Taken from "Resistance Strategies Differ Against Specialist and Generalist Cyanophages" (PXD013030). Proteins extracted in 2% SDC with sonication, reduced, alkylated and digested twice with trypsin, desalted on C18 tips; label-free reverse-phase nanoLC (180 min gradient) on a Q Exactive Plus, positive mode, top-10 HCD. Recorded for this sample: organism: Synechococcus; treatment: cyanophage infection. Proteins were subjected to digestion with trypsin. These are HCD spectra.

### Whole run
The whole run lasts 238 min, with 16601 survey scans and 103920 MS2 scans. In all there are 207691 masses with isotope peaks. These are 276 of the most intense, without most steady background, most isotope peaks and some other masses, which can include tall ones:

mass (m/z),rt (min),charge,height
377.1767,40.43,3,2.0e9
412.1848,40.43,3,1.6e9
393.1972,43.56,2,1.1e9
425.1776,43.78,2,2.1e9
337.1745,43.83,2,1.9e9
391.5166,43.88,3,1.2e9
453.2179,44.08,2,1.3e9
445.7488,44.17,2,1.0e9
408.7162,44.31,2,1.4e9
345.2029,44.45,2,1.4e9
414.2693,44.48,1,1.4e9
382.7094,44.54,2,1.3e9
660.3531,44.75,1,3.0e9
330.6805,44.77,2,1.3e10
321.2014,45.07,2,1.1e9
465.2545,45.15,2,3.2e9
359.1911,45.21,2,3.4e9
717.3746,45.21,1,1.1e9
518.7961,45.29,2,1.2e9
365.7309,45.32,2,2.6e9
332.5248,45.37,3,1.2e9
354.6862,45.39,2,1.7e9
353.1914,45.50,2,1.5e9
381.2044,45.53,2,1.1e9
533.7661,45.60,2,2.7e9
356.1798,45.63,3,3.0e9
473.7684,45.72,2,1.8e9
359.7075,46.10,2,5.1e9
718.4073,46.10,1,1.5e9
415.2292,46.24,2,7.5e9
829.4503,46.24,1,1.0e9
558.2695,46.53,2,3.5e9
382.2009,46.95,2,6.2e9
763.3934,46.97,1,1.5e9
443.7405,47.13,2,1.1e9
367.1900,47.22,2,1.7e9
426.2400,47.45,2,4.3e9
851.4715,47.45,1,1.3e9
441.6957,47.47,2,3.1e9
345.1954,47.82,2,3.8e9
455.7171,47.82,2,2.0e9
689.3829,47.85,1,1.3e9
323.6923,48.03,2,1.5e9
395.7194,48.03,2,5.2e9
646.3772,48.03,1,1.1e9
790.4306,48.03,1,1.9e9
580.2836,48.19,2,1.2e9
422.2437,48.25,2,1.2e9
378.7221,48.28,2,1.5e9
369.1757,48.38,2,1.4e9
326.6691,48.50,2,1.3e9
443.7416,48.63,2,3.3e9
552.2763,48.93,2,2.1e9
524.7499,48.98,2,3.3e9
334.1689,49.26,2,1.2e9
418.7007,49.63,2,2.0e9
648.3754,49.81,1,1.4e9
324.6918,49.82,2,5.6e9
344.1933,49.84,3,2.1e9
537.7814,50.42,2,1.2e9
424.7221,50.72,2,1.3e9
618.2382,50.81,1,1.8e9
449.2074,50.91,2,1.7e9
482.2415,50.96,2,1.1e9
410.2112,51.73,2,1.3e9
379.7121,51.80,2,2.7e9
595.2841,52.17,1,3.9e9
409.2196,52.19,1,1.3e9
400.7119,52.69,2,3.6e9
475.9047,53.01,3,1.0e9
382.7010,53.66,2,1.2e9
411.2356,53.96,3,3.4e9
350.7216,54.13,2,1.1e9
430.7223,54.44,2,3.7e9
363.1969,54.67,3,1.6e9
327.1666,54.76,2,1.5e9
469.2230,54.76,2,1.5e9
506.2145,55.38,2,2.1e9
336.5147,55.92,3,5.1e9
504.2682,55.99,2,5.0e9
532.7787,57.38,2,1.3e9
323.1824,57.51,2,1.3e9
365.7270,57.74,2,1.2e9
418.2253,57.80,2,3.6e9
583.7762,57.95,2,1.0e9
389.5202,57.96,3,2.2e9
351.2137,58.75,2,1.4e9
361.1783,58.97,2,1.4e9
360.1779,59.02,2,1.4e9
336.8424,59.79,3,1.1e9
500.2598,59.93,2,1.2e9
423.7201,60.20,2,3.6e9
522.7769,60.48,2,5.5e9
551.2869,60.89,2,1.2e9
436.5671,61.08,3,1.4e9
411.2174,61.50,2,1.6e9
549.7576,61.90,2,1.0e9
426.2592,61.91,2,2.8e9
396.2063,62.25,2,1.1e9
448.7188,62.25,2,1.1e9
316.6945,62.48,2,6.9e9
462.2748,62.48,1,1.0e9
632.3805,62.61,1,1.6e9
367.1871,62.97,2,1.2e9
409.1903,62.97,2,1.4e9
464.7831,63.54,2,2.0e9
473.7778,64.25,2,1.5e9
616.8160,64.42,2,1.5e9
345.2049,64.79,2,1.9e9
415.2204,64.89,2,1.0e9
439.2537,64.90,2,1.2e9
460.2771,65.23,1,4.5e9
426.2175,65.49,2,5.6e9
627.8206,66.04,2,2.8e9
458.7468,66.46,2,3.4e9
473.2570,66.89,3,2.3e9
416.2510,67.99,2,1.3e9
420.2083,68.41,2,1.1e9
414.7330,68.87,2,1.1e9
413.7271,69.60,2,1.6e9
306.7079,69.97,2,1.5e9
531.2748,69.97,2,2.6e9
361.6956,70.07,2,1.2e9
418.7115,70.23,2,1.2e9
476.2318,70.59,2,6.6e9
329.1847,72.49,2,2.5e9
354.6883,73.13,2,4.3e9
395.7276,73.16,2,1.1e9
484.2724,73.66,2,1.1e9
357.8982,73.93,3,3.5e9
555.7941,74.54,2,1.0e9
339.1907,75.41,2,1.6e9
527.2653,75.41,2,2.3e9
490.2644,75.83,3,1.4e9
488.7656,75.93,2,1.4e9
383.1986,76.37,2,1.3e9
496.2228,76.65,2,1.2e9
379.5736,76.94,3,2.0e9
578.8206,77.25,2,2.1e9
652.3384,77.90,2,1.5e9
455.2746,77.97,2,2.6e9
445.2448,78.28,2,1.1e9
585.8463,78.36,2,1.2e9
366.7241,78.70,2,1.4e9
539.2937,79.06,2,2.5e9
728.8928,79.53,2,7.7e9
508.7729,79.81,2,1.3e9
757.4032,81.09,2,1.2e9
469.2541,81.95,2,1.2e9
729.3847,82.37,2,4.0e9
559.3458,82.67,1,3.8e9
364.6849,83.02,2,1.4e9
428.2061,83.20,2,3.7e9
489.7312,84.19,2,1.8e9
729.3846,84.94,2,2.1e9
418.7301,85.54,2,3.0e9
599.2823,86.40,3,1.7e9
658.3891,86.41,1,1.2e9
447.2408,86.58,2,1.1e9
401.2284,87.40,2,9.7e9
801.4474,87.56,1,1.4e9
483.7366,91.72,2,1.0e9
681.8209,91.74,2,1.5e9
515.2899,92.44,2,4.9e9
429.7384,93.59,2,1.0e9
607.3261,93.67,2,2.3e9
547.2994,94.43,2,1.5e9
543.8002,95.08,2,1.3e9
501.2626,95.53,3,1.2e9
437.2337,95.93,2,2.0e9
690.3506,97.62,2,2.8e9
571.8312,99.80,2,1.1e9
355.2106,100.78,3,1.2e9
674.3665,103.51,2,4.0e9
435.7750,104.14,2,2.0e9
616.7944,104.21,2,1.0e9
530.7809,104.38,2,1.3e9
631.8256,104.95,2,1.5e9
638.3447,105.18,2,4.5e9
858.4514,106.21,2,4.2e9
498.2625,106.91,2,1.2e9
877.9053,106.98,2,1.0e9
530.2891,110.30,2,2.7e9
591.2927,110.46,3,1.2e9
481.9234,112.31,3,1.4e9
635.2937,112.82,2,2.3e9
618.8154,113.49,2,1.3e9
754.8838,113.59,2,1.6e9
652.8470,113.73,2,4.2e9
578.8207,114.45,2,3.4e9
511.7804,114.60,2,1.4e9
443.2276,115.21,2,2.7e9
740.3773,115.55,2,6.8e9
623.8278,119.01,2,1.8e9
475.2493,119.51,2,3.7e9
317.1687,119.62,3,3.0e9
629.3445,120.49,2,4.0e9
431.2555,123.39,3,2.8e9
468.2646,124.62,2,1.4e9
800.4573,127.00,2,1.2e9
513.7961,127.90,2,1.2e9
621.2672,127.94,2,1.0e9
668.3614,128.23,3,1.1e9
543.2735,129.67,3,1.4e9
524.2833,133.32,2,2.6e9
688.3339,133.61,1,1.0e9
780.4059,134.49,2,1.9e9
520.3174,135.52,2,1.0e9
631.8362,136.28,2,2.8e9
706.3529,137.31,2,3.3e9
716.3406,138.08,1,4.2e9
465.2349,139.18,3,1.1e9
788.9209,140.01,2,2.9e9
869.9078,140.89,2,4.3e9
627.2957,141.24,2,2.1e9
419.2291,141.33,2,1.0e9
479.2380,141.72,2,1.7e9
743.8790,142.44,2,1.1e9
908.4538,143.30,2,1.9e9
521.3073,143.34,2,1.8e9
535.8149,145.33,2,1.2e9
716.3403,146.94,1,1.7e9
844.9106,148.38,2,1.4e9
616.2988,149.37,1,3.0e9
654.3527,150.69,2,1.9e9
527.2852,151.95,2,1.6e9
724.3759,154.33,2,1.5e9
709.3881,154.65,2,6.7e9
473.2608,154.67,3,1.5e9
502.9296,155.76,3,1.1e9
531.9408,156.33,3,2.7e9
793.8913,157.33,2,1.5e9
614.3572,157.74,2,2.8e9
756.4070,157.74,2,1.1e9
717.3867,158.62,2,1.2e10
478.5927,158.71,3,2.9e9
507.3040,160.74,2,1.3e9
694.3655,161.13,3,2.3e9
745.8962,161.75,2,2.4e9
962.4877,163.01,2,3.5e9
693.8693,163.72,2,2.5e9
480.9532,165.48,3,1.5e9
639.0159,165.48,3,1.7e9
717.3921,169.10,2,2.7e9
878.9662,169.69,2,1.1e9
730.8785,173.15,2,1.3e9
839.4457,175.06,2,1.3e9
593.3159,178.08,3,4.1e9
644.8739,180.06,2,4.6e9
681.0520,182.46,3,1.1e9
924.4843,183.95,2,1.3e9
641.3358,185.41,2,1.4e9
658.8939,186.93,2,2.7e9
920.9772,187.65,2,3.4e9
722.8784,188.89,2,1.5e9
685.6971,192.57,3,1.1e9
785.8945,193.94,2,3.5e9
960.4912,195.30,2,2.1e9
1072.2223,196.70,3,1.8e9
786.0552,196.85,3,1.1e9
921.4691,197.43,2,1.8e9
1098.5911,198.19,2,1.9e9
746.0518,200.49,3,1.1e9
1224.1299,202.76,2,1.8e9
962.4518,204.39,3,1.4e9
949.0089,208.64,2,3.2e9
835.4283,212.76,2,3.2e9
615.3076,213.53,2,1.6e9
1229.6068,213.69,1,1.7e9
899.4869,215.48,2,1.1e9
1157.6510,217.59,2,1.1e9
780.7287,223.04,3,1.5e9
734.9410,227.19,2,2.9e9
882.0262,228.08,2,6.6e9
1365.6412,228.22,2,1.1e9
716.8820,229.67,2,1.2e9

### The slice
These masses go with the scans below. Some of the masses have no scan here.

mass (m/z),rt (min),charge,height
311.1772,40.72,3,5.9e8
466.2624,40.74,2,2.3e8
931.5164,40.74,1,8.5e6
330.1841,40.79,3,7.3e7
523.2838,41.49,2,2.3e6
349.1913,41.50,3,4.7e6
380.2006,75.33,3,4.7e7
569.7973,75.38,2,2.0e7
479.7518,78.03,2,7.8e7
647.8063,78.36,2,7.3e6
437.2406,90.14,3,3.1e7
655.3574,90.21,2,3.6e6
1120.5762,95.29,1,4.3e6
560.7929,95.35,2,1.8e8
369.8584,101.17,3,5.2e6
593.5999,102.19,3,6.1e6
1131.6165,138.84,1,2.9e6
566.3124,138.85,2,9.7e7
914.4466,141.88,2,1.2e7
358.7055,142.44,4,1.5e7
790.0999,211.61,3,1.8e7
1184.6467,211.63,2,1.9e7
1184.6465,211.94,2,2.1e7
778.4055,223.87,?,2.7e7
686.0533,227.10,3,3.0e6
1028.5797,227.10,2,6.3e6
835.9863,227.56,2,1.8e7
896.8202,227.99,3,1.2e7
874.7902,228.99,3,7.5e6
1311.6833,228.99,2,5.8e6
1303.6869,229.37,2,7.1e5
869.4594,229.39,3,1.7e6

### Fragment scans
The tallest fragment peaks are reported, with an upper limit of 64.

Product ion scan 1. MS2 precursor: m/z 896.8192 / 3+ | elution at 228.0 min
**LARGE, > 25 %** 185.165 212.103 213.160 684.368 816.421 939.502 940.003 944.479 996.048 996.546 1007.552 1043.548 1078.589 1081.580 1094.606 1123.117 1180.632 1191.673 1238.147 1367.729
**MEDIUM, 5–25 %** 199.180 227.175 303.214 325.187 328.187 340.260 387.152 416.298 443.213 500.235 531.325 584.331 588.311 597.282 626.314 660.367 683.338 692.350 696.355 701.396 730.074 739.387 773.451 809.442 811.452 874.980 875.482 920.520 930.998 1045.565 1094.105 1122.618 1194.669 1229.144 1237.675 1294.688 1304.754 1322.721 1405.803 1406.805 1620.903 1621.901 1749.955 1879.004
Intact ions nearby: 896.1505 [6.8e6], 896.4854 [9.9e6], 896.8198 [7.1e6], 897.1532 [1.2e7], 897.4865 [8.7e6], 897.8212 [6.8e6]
Labelled peaks:
303.214,y2 +KR
416.298,y3 +I
531.325,y4 +D
660.367,y5 +E
773.451,y6 +L
920.520,y7 +F
1007.552,y8 +S
1078.589,y9 +A
1191.673,y10 +L
1304.754,y11 +L
1405.803,y12 +T
1620.903,y14 +SQ
874.980,y15 2+ +Q
939.502,y16 2+ +E
996.048,y17 2+ +L
1094.105,y19 2+ +PV
1122.618,y20 2+ +G
213.160,b2 +VL
328.187,b3 +D
443.213,b4 +D
500.235,b5 +G
597.282,b6 +P
696.355,b7 +V
809.442,b8 +L
185.165,a2
199.180,LL-CO internal
227.175,LL internal
875.482,y15 2+ iso1
940.003,y16 2+ iso1
996.546,y17 2+ iso1
1094.606,y19 2+ iso1
1123.117,y20 2+ iso1
1406.805,y12 iso1
1621.901,y14 iso1
Match: VLDDGPVLEQSQTLLASFLEDIKR at M+2 (very strong, 98%)

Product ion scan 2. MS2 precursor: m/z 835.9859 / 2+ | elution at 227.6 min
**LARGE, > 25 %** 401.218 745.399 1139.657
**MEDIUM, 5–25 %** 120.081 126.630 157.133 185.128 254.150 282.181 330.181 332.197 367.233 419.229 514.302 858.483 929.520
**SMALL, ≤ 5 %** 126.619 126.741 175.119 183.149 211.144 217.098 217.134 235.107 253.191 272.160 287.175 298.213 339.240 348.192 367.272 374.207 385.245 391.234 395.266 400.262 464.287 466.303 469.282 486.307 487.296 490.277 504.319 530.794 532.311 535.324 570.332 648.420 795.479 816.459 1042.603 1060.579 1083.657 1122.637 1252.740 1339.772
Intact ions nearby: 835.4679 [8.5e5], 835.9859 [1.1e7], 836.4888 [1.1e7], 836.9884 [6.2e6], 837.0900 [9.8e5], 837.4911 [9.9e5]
Labelled peaks:
175.119,y1 +R
490.277,y4 +PFA
745.399,y7 +PGT
858.483,y8 +L
929.520,y9 +A
1042.603,y10 +L
1139.657,y11 +P
570.332,y11 2+
1252.740,y12 +I
1339.772,y13 +S
185.128,b2 +AL
332.197,b3 +F
419.229,b4 +S
532.311,b5 +I
1122.637,y11-NH3
401.218,b4-H2O
514.302,b5-H2O
795.479,b8-H2O
157.133,a2
391.234,a4
504.319,a5
183.149,IP-CO internal
211.144,IP internal
217.098,FS-H2O internal
235.107,FS internal
282.181,PLA internal
298.213,LAL internal
330.181,LFS-H2O internal
348.192,LFS internal
395.266,IPLA internal
120.081,imm. F
Match: ALFSIPLALPGTPFAR (very strong, 99%)

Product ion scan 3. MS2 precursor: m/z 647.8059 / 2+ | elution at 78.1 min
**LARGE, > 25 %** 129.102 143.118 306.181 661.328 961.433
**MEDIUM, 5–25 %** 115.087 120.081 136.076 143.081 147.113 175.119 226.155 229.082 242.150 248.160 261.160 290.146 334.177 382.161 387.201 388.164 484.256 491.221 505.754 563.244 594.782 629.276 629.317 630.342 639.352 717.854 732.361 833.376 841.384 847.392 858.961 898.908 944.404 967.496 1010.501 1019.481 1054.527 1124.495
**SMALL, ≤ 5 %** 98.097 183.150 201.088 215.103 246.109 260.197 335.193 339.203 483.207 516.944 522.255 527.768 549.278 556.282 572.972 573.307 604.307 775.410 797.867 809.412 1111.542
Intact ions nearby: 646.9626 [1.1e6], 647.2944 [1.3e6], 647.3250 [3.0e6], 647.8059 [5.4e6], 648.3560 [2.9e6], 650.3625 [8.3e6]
Labelled peaks:
175.119,y1 +R
290.146,y2 +D
491.221,y4 +SN
604.307,y5 +I
661.328,y6 +G
732.361,y7 +A
847.392,y8 +D
961.433,y9 +N
1124.495,y10 +Y
334.177,b2 +[Carbamidomethyl]-LY
563.244,b4 +ND
944.404,y9-NH3
143.118,a1
306.181,a2
242.150,AGI internal
136.076,imm. Y
Match: [Carbamidomethyl]-LYNDAGISNDR (moderate, 80%); something else (very weak, 20%)

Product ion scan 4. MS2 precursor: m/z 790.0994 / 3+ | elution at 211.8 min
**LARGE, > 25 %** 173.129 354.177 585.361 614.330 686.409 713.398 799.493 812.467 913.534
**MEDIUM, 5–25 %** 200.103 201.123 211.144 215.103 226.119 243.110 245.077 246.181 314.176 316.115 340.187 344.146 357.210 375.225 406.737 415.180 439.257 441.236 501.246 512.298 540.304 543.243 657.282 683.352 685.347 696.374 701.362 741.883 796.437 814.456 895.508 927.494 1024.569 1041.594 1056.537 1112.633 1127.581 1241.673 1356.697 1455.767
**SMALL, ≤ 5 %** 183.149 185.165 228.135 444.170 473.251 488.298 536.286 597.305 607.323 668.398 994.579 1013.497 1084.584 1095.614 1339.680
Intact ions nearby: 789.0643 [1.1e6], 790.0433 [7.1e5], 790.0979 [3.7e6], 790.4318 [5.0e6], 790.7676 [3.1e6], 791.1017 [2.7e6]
Labelled peaks:
246.181,y2 +VK
375.225,y3 +E
585.361,y5 +PL
686.409,y6 +T
799.493,y7 +L
913.534,y8 +N
1041.594,y9 +Q
1112.633,y10 +A
1241.673,y11 +E
1356.697,y12 +D
1084.584,y19 2+
201.123,b2 +SI
701.362,b6
357.210,y3-H2O
668.398,y6-H2O
1024.569,y9-NH3
512.298,y9-H2O 2+
1095.614,y10-NH3
1339.680,y12-NH3
536.286,b5-H2O
683.352,b6-H2O
796.437,b7-H2O
895.508,b8-H2O
994.579,b9-H2O
173.129,a2
183.149,IP-CO internal
200.103,AQ internal
211.144,IP internal
215.103,VD internal
226.119,PQ internal
228.135,NL internal
243.110,QN internal
245.077,DE internal
316.115,DEA internal
340.187,PLE internal
344.146,VDE internal
354.177,PQQ internal
415.180,VDEA internal
439.257,PLEV internal
441.236,TPLE internal
444.170,DEAQ internal
501.246,PQQF internal
614.330,PQQFL internal
713.398,PQQFLV internal
Match: SIPQQFLVVDEAQNLTPLEVK (very strong, 99%)

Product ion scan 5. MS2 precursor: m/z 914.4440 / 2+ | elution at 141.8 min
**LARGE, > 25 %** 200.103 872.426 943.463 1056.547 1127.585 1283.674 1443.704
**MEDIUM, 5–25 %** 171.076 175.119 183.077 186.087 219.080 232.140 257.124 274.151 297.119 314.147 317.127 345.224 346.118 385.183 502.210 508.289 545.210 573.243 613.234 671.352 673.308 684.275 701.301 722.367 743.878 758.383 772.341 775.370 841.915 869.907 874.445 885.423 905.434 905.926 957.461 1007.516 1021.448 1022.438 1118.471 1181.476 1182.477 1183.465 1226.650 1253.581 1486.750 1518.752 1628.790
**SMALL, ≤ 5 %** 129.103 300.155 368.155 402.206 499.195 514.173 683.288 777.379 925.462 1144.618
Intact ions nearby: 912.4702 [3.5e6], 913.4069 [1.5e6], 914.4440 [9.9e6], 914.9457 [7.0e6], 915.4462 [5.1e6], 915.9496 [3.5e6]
Labelled peaks:
175.119,y1 +R
232.140,y2 +G
345.224,y3 +L
508.289,y4 +Y
671.352,y5 +Y
758.383,y6 +S
872.426,y7 +N
943.463,y8 +A
1056.547,y9 +L
1127.585,y10 +A
1226.650,y11 +V
1283.674,y12 +G
1443.704,y13 +C[Carbamidomethyl]
1628.790,y15 +GQ
200.103,b2 +AQ
257.124,b3 +G
385.183,b4 +Q
545.210,b5 +C[Carbamidomethyl]
701.301,b7 +GV
772.341,b8 +A
885.423,b9 +L
777.379,y14-H2O 2+
183.077,b2-NH3
368.155,b4-NH3
683.288,b7-H2O
684.275,b7-NH3
673.308,a7
905.434,parent-H2O 2+
905.926,parent-NH3 2+
186.087,QG internal
314.147,QGQ internal
317.127,C[Carbamidomethyl]GV internal
346.118,GQC[Carbamidomethyl] internal
Match: AQGQC[Carbamidomethyl]GVALANSYYLGR (very strong, 99%)

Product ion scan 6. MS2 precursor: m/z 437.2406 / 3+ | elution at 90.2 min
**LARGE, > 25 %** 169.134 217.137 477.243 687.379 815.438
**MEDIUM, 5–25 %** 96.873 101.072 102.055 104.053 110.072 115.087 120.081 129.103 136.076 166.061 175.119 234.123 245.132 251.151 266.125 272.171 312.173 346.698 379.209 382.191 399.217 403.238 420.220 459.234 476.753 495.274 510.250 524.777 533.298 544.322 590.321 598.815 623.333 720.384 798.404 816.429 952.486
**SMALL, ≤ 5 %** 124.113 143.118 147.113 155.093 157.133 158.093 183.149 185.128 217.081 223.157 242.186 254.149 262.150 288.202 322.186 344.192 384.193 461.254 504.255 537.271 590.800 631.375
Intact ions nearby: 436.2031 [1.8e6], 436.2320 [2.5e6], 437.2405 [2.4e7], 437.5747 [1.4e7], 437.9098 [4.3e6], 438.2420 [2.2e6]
Labelled peaks:
175.119,y1 +R
262.150,y2 +S
420.220,y4 +GT
477.243,y5 +G
590.321,y6 +L
687.379,y7 +P
344.192,y7 2+
815.438,y8 +Q
952.486,y9 +H
476.753,y9 2+
533.298,y10 2+ +I
598.815,y11 2+ +M
245.132,b2 +IM
495.274,b4 +IH
623.333,b5 +Q
312.173,b5 2+
720.384,b6 +P
524.777,b10 2+
158.093,y1-NH3
459.234,y5-H2O
798.404,y8-NH3
399.217,y8-H2O 2+
217.137,a2
223.157,IH-CO internal
251.151,IH internal
266.125,HQ internal
379.209,IHQ internal
382.191,MIH internal
510.250,MIHQ internal
101.072,imm. Q
104.053,imm. M
110.072,imm. H
Match: IMIHQPLGGTSR (very strong, 99%)

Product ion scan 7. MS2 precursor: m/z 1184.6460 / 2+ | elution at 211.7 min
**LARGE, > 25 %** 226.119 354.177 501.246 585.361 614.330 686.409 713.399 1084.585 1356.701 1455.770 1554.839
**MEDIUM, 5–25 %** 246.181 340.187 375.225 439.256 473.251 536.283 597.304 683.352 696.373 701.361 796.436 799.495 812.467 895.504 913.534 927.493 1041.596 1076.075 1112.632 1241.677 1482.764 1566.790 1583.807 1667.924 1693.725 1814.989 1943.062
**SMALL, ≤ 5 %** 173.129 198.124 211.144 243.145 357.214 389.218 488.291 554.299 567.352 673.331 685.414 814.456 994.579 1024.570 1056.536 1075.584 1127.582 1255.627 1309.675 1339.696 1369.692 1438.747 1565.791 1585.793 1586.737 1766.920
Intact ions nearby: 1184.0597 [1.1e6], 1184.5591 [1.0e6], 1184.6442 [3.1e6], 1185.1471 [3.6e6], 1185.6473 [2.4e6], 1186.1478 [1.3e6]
Same neutral mass as scan 4, in a different charge state and at about the same time. Shared peaks include that scan's y6, y7, y8, y9, y10, y11, y12 and y19 2+.
Labelled peaks:
246.181,y2 +VK
375.225,y3 +E
585.361,y5 +PL
686.409,y6 +T
799.495,y7 +L
913.534,y8 +N
1041.596,y9 +Q
1112.632,y10 +A
1241.677,y11 +E
1356.701,y12 +D
1554.839,y14 +VV
1667.924,y15 +L
1814.989,y16 +F
1943.062,y17 +Q
1084.585,y19 2+ +PQ
554.299,b5
701.361,b6 +F
357.214,y3-H2O
567.352,y5-H2O
1024.570,y9-NH3
1075.584,y19-H2O 2+
1076.075,y19-NH3 2+
536.283,b5-H2O
683.352,b6-H2O
796.436,b7-H2O
895.504,b8-H2O
994.579,b9-H2O
1309.675,b12-H2O
173.129,a2
198.124,PQ-CO internal
211.144,IP internal
226.119,PQ internal
340.187,PLE internal
354.177,PQQ internal
389.218,QFL internal
439.256,PLEV internal
488.291,QFLV internal
501.246,PQQF internal
614.330,PQQFL internal
713.399,PQQFLV internal
Match: SIPQQFLVVDEAQNLTPLEVK (very strong, 99%)

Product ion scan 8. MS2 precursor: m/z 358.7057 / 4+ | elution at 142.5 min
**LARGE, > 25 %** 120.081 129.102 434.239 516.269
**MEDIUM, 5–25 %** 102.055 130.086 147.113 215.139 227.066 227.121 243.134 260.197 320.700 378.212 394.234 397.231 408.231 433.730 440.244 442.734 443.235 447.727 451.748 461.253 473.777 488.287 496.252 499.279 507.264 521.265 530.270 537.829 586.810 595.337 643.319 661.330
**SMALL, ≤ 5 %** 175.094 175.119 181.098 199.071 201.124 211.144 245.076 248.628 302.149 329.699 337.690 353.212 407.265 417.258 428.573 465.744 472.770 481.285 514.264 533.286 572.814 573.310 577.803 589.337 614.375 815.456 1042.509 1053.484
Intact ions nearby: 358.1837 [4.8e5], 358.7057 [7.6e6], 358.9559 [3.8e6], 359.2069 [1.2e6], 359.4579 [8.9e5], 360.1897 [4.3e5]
Labelled peaks: no ion series assigned
Match: not identified

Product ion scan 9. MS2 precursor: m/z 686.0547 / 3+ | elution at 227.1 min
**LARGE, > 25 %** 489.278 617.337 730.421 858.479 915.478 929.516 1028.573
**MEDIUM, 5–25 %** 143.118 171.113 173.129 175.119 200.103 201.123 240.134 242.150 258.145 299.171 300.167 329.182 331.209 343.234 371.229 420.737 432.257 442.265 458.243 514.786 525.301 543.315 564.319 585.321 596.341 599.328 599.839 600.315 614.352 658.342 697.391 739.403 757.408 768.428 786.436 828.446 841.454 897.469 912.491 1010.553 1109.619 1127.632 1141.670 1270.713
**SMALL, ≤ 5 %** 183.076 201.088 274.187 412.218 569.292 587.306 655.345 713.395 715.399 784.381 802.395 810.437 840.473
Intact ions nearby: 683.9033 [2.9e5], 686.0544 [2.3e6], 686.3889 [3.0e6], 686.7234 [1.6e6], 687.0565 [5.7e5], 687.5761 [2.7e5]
Labelled peaks:
175.119,y1 +R
274.187,y2 +V
331.209,y3 +G
432.257,y4 +T
489.278,y5 +G
617.337,y6 +Q
730.421,y7 +L
858.479,y8 +Q
929.516,y9 +A
1141.670,y11 +LV
1270.713,y12 +E
201.123,b2 +LS
258.145,b3 +G
371.229,b4 +I
442.265,b5 +A
543.315,b6 +T
614.352,b7 +A
715.399,b8 +T
786.436,b9 +A
915.478,b10 +E
1127.632,b12 +LV
599.328,y6-H2O
600.315,y6-NH3
300.167,y6-H2O 2+
713.395,y7-NH3
840.473,y8-H2O
841.454,y8-NH3
420.737,y8-H2O 2+
912.491,y9-NH3
240.134,b3-H2O
525.301,b6-H2O
596.341,b7-H2O
697.391,b8-H2O
768.428,b9-H2O
897.469,b10-H2O
1010.553,b11-H2O
1109.619,b12-H2O
173.129,a2
343.234,a4
1028.573,parent 2+
143.118,GI-CO internal
171.113,GI internal
183.076,AE-H2O internal
200.103,AQ internal
201.088,AE internal
242.150,QL internal
299.171,VAQ internal
329.182,SGIA internal
Match: LSGIATATAELVAQLQGTGVR (very strong, 99%)

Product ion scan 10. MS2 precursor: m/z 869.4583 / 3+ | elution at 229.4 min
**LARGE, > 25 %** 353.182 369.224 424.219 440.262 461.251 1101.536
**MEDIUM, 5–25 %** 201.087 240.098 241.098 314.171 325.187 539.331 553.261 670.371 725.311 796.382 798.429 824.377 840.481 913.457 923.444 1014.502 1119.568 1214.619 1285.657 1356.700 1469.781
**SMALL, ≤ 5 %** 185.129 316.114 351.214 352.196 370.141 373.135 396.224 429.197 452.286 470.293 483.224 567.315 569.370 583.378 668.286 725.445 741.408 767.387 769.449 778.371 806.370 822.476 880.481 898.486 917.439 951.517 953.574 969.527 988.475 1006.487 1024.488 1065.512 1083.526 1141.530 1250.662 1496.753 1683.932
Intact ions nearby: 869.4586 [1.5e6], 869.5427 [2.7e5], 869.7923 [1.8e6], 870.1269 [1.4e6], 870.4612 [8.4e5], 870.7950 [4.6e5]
Labelled peaks:
369.224,y3 +PPR
440.262,y4 +A
539.331,y5 +V
670.371,y6 +M
741.408,y7 +A
798.429,y8 +G
913.457,y9 +D
1014.502,y10 +T
1101.536,y11 +S
1214.619,y12 +I
1285.657,y13 +A
1356.700,y14 +A
1469.781,y15 +L
240.098,b2 +[Gln->pyro-Glu]-QQ
353.182,b3 +L
424.219,b4 +A
553.261,b5 +E
668.286,b6 +D
725.311,b7 +G
824.377,b8 +V
923.444,b9 +V
1024.488,b10 +T
1250.662,b12 +IL
351.214,y3-H2O
352.196,y3-NH3
1083.526,y11-H2O
806.370,b8-H2O
1006.487,b10-H2O
1119.568,b11-H2O
325.187,a3
396.224,a4
796.382,a8
185.129,LA internal
201.087,AE internal
314.171,LAE internal
316.114,AED internal
373.135,AEDG internal
429.197,LAED internal
Match: [Gln->pyro-Glu]-QQLAEDGVVTILAAISTDGAMVAPPR (very strong, 99%)

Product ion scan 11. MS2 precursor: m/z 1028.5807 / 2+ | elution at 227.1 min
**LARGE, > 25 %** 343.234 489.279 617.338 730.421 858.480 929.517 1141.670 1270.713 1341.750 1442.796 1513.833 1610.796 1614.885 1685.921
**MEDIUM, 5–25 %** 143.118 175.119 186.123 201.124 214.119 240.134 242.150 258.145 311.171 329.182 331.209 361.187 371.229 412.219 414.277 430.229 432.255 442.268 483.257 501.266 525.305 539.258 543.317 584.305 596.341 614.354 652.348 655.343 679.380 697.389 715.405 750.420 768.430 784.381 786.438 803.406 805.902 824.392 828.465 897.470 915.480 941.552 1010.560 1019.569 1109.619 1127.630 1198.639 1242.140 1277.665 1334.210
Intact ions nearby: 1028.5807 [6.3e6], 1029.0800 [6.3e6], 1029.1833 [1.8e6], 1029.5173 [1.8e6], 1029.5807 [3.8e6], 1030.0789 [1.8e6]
The same neutral mass as scan 9, at another charge and at about the same time. Shared peaks include that scan's y4, y5, y6, y7, y8, y9, y11 and y12.
Labelled peaks:
175.119,y1 +R
331.209,y3 +GV
432.255,y4 +T
489.279,y5 +G
617.338,y6 +Q
730.421,y7 +L
858.480,y8 +Q
929.517,y9 +A
1141.670,y11 +LV
1270.713,y12 +E
1341.750,y13 +A
1442.796,y14 +T
1513.833,y15 +A
1614.885,y16 +T
1685.921,y17 +A
201.124,b2 +LS
258.145,b3 +G
371.229,b4 +I
442.268,b5 +A
543.317,b6 +T
614.354,b7 +A
715.405,b8 +T
786.438,b9 +A
915.480,b10 +E
1127.630,b12 +LV
240.134,b3-H2O
525.305,b6-H2O
596.341,b7-H2O
697.389,b8-H2O
768.430,b9-H2O
897.470,b10-H2O
1010.560,b11-H2O
1109.619,b12-H2O
343.234,a4
1019.569,parent-H2O 2+
242.150,QL internal
329.182,SGIA internal
Match: LSGIATATAELVAQLQGTGVR (strong, 90%)

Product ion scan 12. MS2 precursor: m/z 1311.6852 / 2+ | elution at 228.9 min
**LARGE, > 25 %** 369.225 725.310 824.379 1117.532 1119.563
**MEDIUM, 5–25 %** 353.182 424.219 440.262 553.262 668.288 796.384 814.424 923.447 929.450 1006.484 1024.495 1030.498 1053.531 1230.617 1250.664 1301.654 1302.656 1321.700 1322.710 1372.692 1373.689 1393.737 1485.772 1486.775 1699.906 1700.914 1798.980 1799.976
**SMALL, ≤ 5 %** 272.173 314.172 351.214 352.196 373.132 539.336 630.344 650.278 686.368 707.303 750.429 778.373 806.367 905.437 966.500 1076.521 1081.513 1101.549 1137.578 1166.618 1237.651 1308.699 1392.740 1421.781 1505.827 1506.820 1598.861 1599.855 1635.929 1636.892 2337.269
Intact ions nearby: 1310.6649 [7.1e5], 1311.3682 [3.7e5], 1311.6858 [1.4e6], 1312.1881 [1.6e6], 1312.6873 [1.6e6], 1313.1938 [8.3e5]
Against scan 10, this peptide measures about 16.00 Da heavier. Shared peaks include that scan's b7, b8, b9, b10, b12, y3, y4 and y5. Shifted by that mass: scan 10's y6 to 686.368, y8 to 814.424, y9 to 929.450, y10 to 1030.498, y11 to 1117.532.
Labelled peaks:
272.173,y2 +PR
369.225,y3 +P
440.262,y4 +A
539.336,y5 +V
686.368,y6 +M[Oxidation]
814.424,y8 +GA
929.450,y9 +D
1030.498,y10 +T
1117.532,y11 +S
1230.617,y12 +I
1301.654,y13 +A
1372.692,y14 +A
1485.772,y15 +L
1598.861,y16 +I
1699.906,y17 +T
1798.980,y18 +V
353.182,b3 +[Gln->pyro-Glu]-QQL
424.219,b4 +A
553.262,b5 +E
668.288,b6 +D
725.310,b7 +G
824.379,b8 +V
923.447,b9 +V
1024.495,b10 +T
1137.578,b11 +I
1250.664,b12 +L
1321.700,b13 +A
1392.740,b14 +A
1505.827,b15 +I
351.214,y3-H2O
352.196,y3-NH3
750.429,y8-CH4SO
966.500,y10-CH4SO
1053.531,y11-CH4SO
1166.618,y12-CH4SO
1237.651,y13-CH4SO
1308.699,y14-CH4SO
1421.781,y15-CH4SO
650.278,b6-H2O
707.303,b7-H2O
806.367,b8-H2O
905.437,b9-H2O
1006.484,b10-H2O
1119.563,b11-H2O
796.384,a8
314.172,LAE internal
1302.656,y13 iso1
1322.710,b13 iso1
1373.689,y14 iso1
1393.737,b14 iso1
1486.775,y15 iso1
1506.820,b15 iso1
1599.855,y16 iso1
1700.914,y17 iso1
1799.976,y18 iso1
Match: [Gln->pyro-Glu]-QQLAEDGVVTILAAISTDGAM[Oxidation]VAPPR (strong, 90%)

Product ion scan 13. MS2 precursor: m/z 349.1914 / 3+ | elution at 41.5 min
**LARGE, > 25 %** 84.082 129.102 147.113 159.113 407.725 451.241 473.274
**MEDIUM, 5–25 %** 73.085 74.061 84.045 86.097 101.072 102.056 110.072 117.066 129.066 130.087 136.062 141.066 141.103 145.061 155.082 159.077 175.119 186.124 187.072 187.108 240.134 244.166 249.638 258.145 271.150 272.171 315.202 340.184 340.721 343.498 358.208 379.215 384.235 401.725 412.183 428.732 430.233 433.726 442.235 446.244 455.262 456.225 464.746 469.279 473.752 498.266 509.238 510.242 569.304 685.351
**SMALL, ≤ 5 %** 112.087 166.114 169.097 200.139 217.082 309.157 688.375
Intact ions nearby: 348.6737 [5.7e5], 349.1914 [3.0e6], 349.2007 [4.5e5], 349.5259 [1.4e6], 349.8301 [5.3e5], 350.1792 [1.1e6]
Labelled peaks:
147.113,y1 +K
74.061,y1 2+
473.274,y4 +PTQ
358.208,y5 2+ +K[Glutaryl]
401.725,y6 2+ +S
430.233,y7 2+ +G
473.752,y8 2+ +S
187.108,b2 +VS
129.102,y1-H2O
130.087,y1-NH3
258.145,y2-NH3
455.262,y4-H2O
464.746,y8-H2O 2+
169.097,b2-H2O
159.113,a2
84.045,imm. Q-NH3
84.082,imm. K-NH3
101.072,imm. Q
Match: VSGSK[Glutaryl]PTQK (strong, 85%); something else (very weak, 15%)

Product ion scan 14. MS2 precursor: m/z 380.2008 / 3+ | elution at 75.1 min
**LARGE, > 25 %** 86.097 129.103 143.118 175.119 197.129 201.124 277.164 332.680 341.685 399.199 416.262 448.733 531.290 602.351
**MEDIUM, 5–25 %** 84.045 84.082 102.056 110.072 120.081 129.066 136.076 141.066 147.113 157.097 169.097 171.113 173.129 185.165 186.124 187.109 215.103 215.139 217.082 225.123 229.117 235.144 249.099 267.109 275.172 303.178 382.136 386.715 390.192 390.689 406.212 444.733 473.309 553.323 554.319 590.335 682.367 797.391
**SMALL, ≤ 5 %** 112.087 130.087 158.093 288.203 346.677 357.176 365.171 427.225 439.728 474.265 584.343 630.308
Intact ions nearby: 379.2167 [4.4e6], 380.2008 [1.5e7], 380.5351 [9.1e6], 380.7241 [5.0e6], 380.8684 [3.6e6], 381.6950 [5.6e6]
Labelled peaks:
175.119,y1 +R
303.178,y2 +Q
416.262,y3 +L
553.323,y4 +H
277.164,y4 2+
682.367,y5 +E
341.685,y5 2+
797.391,y6 +D
399.199,y6 2+
448.733,y7 2+ +V
158.093,y1-NH3
332.680,y5-H2O 2+
390.192,y6-H2O 2+
390.689,y6-NH3 2+
439.728,y7-H2O 2+
225.123,b2-H2O
102.056,a1
215.139,a2
187.109,VD-CO internal
215.103,VD internal
249.099,EH-H2O internal
267.109,EH internal
382.136,DEH internal
84.045,imm. E-H2O
86.097,imm. L/I
110.072,imm. H
112.087,imm. R-NH3
Match: ELVDEHLQR (very strong, 99%)

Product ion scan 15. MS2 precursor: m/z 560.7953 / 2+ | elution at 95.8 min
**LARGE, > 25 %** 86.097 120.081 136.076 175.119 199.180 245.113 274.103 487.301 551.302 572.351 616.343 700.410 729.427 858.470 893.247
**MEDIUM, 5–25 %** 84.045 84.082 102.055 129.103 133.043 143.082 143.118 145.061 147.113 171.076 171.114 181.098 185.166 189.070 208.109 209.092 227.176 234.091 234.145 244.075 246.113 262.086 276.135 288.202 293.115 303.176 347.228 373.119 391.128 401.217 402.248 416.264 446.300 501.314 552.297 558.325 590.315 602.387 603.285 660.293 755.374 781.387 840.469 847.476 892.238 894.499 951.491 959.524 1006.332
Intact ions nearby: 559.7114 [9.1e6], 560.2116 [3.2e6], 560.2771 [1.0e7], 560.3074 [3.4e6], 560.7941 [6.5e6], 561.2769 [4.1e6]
Labelled peaks:
175.119,y1 +R
303.176,y2 +Q
402.248,y3 +V
501.314,y4 +V
572.351,y5 +A
700.410,y6 +Q
847.476,y7 +F
145.061,b2 +SG
274.103,b3 +E
84.045,imm. E-H2O
102.055,imm. E
120.081,imm. F
Match: SGEFQAVVQR (strong, 90%)

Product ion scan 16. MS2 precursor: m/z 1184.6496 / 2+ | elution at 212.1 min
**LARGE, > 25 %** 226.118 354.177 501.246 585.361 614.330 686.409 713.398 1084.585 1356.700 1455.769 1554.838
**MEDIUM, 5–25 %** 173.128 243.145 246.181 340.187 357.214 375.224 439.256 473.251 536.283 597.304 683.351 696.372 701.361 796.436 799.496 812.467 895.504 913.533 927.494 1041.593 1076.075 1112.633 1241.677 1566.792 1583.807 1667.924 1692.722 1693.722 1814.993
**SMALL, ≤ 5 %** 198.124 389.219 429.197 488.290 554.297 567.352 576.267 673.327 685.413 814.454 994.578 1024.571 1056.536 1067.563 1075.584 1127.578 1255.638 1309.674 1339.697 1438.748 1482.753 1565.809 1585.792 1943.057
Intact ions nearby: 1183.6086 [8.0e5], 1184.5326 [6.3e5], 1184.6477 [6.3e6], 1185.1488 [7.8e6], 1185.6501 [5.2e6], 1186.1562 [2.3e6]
Same precursor as scan 7 and at about the same time. Shared peaks include that scan's y10, y11, y12, y14, y15, y16, y17 and y19 2+.
Labelled peaks:
246.181,y2 +VK
375.224,y3 +E
585.361,y5 +PL
686.409,y6 +T
799.496,y7 +L
913.533,y8 +N
1041.593,y9 +Q
1112.633,y10 +A
1241.677,y11 +E
1356.700,y12 +D
1554.838,y14 +VV
1667.924,y15 +L
1814.993,y16 +F
1943.057,y17 +Q
1084.585,y19 2+ +PQ
554.297,b5
701.361,b6 +F
814.454,b7 +L
357.214,y3-H2O
567.352,y5-H2O
1024.571,y9-NH3
1075.584,y19-H2O 2+
1076.075,y19-NH3 2+
536.283,b5-H2O
683.351,b6-H2O
796.436,b7-H2O
895.504,b8-H2O
994.578,b9-H2O
1309.674,b12-H2O
173.128,a2
198.124,PQ-CO internal
226.118,PQ internal
340.187,PLE internal
354.177,PQQ internal
389.219,QFL internal
439.256,PLEV internal
488.290,QFLV internal
501.246,PQQF internal
614.330,PQQFL internal
713.398,PQQFLV internal
Match: SIPQQFLVVDEAQNLTPLEVK (strong, 90%)

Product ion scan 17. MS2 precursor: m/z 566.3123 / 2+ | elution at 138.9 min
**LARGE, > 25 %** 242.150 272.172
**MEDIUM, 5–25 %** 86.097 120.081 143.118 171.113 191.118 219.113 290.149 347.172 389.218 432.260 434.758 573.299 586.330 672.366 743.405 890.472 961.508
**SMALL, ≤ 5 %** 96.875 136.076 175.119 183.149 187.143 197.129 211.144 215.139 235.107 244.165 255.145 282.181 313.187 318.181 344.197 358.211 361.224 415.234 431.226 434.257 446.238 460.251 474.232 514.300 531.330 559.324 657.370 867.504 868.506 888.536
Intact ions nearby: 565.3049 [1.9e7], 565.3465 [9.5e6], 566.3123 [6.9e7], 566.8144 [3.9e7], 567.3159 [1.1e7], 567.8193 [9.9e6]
Labelled peaks:
175.119,y1 +R
272.172,y2 +P
474.232,y4 +SD
573.299,y5 +V
672.366,y6 +V
743.405,y7 +A
890.472,y8 +F
961.508,y9 +A
171.113,b2 +GI
242.150,b3 +A
389.218,b4 +F
460.251,b5 +A
559.324,b6 +V
255.145,y2-NH3
143.118,a2
361.224,a4
432.260,a5
531.330,a6
191.118,AF-CO internal
219.113,AF internal
290.149,AFA internal
318.181,FAV internal
86.097,imm. L/I
120.081,imm. F
Match: GIAFAVVSDPR (very strong, 99%)

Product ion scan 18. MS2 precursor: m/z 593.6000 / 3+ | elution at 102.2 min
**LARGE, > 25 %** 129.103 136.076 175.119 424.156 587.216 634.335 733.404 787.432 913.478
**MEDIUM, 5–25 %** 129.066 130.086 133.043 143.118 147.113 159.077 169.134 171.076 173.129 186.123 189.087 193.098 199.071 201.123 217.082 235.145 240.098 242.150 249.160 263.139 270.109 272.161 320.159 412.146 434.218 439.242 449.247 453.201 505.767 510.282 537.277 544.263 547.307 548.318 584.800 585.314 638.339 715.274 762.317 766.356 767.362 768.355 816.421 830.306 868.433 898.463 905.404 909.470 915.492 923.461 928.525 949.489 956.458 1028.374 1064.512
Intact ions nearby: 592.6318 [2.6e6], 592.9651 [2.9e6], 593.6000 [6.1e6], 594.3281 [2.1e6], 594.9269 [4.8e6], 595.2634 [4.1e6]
Labelled peaks:
175.119,y1 +R
434.218,y3 +C[Carbamidomethyl]V
547.307,y4 +L
634.335,y5 +S
733.404,y6 +V
949.489,y8 +N[Deamidated]T
1064.512,y9 +D
424.156,b4
587.216,b5 +Y
715.274,b6 +Q
830.306,b7 +D
1028.374,b9-H2O
133.043,imm. C(cam)
136.076,imm. Y
Match: HGDNYQDN[Deamidated]TVSLC[Carbamidomethyl]VR (strong, 95%)

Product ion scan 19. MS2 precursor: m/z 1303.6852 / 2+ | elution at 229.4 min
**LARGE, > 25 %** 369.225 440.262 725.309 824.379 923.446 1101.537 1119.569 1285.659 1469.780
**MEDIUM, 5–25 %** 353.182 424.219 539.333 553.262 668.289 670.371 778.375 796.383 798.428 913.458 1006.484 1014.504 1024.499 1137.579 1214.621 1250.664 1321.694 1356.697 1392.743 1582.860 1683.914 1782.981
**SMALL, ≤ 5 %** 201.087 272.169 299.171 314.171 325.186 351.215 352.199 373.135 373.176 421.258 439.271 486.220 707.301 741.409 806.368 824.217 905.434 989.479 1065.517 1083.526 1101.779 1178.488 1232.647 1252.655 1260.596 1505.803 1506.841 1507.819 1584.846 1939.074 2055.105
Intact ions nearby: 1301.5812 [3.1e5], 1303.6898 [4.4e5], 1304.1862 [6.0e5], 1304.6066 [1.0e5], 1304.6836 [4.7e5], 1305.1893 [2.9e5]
Same neutral mass as scan 10, in a different charge state and at about the same time. The peaks in common include that scan's y8, y9, y10, y11, y12, y13, y14 and y15.
Labelled peaks:
272.169,y2 +PR
369.225,y3 +P
440.262,y4 +A
539.333,y5 +V
670.371,y6 +M
741.409,y7 +A
798.428,y8 +G
913.458,y9 +D
1014.504,y10 +T
1101.537,y11 +S
1214.621,y12 +I
1285.659,y13 +A
1356.697,y14 +A
1469.780,y15 +L
1582.860,y16 +I
1683.914,y17 +T
1782.981,y18 +V
1939.074,y20 +GV
353.182,b3 +[Gln->pyro-Glu]-QQL
424.219,b4 +A
553.262,b5 +E
668.289,b6 +D
725.309,b7 +G
824.379,b8 +V
923.446,b9 +V
1024.499,b10 +T
1137.579,b11 +I
1250.664,b12 +L
1321.694,b13 +A
1392.743,b14 +A
351.215,y3-H2O
352.199,y3-NH3
1083.526,y11-H2O
707.301,b7-H2O
806.368,b8-H2O
905.434,b9-H2O
1006.484,b10-H2O
1119.569,b11-H2O
1232.647,b12-H2O
325.186,a3
796.383,a8
201.087,AE internal
314.171,LAE internal
373.135,AEDG internal
Match: [Gln->pyro-Glu]-QQLAEDGVVTILAAISTDGAMVAPPR (very strong, 99%)

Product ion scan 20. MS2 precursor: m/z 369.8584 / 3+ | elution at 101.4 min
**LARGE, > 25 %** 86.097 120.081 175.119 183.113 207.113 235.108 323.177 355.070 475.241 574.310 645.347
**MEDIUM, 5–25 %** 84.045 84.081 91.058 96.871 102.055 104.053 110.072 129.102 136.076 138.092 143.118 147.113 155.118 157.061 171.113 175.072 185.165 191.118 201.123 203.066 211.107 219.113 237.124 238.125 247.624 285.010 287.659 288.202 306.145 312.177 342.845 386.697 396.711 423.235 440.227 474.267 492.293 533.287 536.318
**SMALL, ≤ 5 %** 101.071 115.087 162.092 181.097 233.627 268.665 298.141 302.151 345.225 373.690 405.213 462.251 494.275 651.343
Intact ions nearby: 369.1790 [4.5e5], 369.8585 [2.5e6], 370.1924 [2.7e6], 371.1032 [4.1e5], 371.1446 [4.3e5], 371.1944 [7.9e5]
Labelled peaks:
175.119,y1 +R
312.177,y2 +H
475.241,y3 +Y
238.125,y3 2+
574.310,y4 +V
287.659,y4 2+
645.347,y5 +A
323.177,y5 2+
396.711,y6 2+ +F
440.227,y7 2+ +S
211.107,b2-H2O
298.141,b3-H2O
102.055,a1
201.123,a2
306.145,SFA internal
405.213,VSFA internal
84.045,imm. E-H2O
110.072,imm. H
120.081,imm. F
136.076,imm. Y
Match: EVSFAVYHR (very strong, 99%)

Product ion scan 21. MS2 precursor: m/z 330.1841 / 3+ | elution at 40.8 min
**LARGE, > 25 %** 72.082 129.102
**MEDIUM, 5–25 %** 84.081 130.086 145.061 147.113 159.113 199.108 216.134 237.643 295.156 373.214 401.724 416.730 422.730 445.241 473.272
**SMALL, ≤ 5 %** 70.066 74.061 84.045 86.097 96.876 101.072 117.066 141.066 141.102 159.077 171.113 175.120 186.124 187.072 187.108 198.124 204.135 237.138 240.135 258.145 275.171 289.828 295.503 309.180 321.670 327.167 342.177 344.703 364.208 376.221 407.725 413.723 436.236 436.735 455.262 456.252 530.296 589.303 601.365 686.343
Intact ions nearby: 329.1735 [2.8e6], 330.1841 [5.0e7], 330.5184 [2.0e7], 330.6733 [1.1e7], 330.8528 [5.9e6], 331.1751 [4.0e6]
Labelled peaks:
147.113,y1 +K
74.061,y1 2+
275.171,y2 +Q
376.221,y3 +T
473.272,y4 +P
237.138,y4 2+
601.365,y5 +K
344.703,y6 2+ +S
373.214,y7 2+ +G
416.730,y8 2+ +S
130.086,y1-NH3
258.145,y2-NH3
455.262,y4-H2O
364.208,y7-H2O 2+
407.725,y8-H2O 2+
129.102,a1
216.134,a2
117.066,SG-CO internal
145.061,SG internal
171.113,PT-CO internal
199.108,PT internal
327.167,PTQ internal
70.066,imm. P
72.082,imm. V
84.045,imm. Q-NH3
84.081,imm. K-NH3
101.072,imm. Q
Match: [Carbamidomethyl]-VSGSKPTQK (very weak, 30%); VSGSK[Carbamidomethyl]PTQK (very weak, 5%); something else (moderate, 65%)

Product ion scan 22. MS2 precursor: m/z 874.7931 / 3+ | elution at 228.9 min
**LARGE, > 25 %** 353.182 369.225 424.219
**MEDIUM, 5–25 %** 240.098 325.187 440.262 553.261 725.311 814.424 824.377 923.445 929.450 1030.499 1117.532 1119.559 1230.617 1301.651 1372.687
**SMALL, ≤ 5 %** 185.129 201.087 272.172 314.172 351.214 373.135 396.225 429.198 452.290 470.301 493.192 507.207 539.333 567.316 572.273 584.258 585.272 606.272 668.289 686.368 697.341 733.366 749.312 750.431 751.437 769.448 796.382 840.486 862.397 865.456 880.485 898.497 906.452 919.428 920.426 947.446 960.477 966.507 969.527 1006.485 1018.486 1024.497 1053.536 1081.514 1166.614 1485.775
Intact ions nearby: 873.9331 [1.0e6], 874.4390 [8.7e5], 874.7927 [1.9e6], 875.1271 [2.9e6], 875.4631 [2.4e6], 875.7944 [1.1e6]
Same neutral mass as scan 12, at another charge and at about the same time. Recurring here: that scan's y8, y9, y10, y11, y12, y13, y14 and y15.
Labelled peaks:
272.172,y2 +PR
369.225,y3 +P
440.262,y4 +A
539.333,y5 +V
686.368,y6 +M[Oxidation]
814.424,y8 +GA
929.450,y9 +D
1030.499,y10 +T
1117.532,y11 +S
1230.617,y12 +I
1301.651,y13 +A
1372.687,y14 +A
1485.775,y15 +L
240.098,b2 +[Gln->pyro-Glu]-QQ
353.182,b3 +L
424.219,b4 +A
553.261,b5 +E
668.289,b6 +D
725.311,b7 +G
824.377,b8 +V
923.445,b9 +V
1024.497,b10 +T
351.214,y3-H2O
750.431,y8-CH4SO
865.456,y9-CH4SO
966.507,y10-CH4SO
1053.536,y11-CH4SO
1166.614,y12-CH4SO
969.527,y20-NH3 2+
1006.485,b10-H2O
1119.559,b11-H2O
325.187,a3
396.225,a4
796.382,a8
185.129,LA internal
201.087,AE internal
314.172,LAE internal
373.135,AEDG internal
429.198,LAED internal
Match: [Gln->pyro-Glu]-QQLAEDGVVTILAAISTDGAM[Oxidation]VAPPR (strong, 90%)

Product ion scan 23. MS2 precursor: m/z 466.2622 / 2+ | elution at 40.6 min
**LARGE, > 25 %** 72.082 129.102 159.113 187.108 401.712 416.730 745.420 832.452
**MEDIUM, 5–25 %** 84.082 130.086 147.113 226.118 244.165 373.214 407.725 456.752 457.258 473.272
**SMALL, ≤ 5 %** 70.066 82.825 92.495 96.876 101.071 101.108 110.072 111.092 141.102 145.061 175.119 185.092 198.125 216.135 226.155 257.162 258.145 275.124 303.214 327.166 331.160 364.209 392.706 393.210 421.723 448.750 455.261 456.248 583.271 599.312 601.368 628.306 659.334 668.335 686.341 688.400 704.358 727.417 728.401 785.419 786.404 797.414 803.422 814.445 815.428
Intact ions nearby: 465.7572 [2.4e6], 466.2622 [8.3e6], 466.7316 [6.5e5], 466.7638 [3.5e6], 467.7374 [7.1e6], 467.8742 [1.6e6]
Compared with scan 13, the neutral mass is about 114.04 Da lighter. Recurring here: that scan's b2, y1 and y4. Moved by the same mass, divided by the ion's charge: scan 13's y7 2+ to 373.214, y8 2+ to 416.730.
Labelled peaks:
147.113,y1 +K
473.272,y4 +PTQ
601.368,y5 +K
688.400,y6 +S
745.420,y7 +G
373.214,y7 2+
832.452,y8 +S
416.730,y8 2+
187.108,b2 +VS
331.160,b4 +GS
785.419,b8
393.210,b8 2+
129.102,y1-H2O
130.086,y1-NH3
257.162,y2-H2O
258.145,y2-NH3
455.261,y4-H2O
456.248,y4-NH3
727.417,y7-H2O
728.401,y7-NH3
364.209,y7-H2O 2+
814.445,y8-H2O
815.428,y8-NH3
407.725,y8-H2O 2+
226.118,b3-H2O
159.113,a2
216.135,a3
457.258,parent-H2O 2+
145.061,SG internal
226.155,KP internal
327.166,PTQ internal
70.066,imm. P
72.082,imm. V
84.082,imm. K-NH3
101.071,imm. Q
101.108,imm. K
Match: VSGSKPTQK (strong, 90%)

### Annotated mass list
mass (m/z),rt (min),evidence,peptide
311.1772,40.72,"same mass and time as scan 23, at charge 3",VSGSKPTQK
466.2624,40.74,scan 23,VSGSKPTQK
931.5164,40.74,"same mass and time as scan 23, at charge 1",VSGSKPTQK
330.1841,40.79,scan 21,[Carbamidomethyl]-VSGSKPTQK (only a guess)
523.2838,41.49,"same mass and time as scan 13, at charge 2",VSGSK[Glutaryl]PTQK
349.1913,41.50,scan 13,VSGSK[Glutaryl]PTQK
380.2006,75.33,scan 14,ELVDEHLQR
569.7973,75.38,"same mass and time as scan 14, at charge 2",ELVDEHLQR
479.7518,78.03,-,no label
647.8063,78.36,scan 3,[Carbamidomethyl]-LYNDAGISNDR (uncertain)
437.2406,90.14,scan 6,IMIHQPLGGTSR
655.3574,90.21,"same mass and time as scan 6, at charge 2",IMIHQPLGGTSR
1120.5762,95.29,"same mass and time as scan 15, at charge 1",SGEFQAVVQR
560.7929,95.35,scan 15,SGEFQAVVQR
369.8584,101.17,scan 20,EVSFAVYHR
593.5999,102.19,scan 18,HGDNYQDN[Deamidated]TVSLC[Carbamidomethyl]VR
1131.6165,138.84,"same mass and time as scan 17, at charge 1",GIAFAVVSDPR
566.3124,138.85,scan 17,GIAFAVVSDPR
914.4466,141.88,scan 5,AQGQC[Carbamidomethyl]GVALANSYYLGR
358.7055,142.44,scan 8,no label
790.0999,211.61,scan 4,SIPQQFLVVDEAQNLTPLEVK
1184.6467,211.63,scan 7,SIPQQFLVVDEAQNLTPLEVK
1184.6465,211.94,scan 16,SIPQQFLVVDEAQNLTPLEVK
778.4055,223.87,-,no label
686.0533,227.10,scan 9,LSGIATATAELVAQLQGTGVR
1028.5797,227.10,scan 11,LSGIATATAELVAQLQGTGVR
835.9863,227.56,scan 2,ALFSIPLALPGTPFAR
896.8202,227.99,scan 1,VLDDGPVLEQSQTLLASFLEDIKR at M+2
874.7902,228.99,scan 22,[Gln->pyro-Glu]-QQLAEDGVVTILAAISTDGAM[Oxidation]VAPPR
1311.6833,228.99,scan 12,[Gln->pyro-Glu]-QQLAEDGVVTILAAISTDGAM[Oxidation]VAPPR
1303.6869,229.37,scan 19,[Gln->pyro-Glu]-QQLAEDGVVTILAAISTDGAMVAPPR
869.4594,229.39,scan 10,[Gln->pyro-Glu]-QQLAEDGVVTILAAISTDGAMVAPPR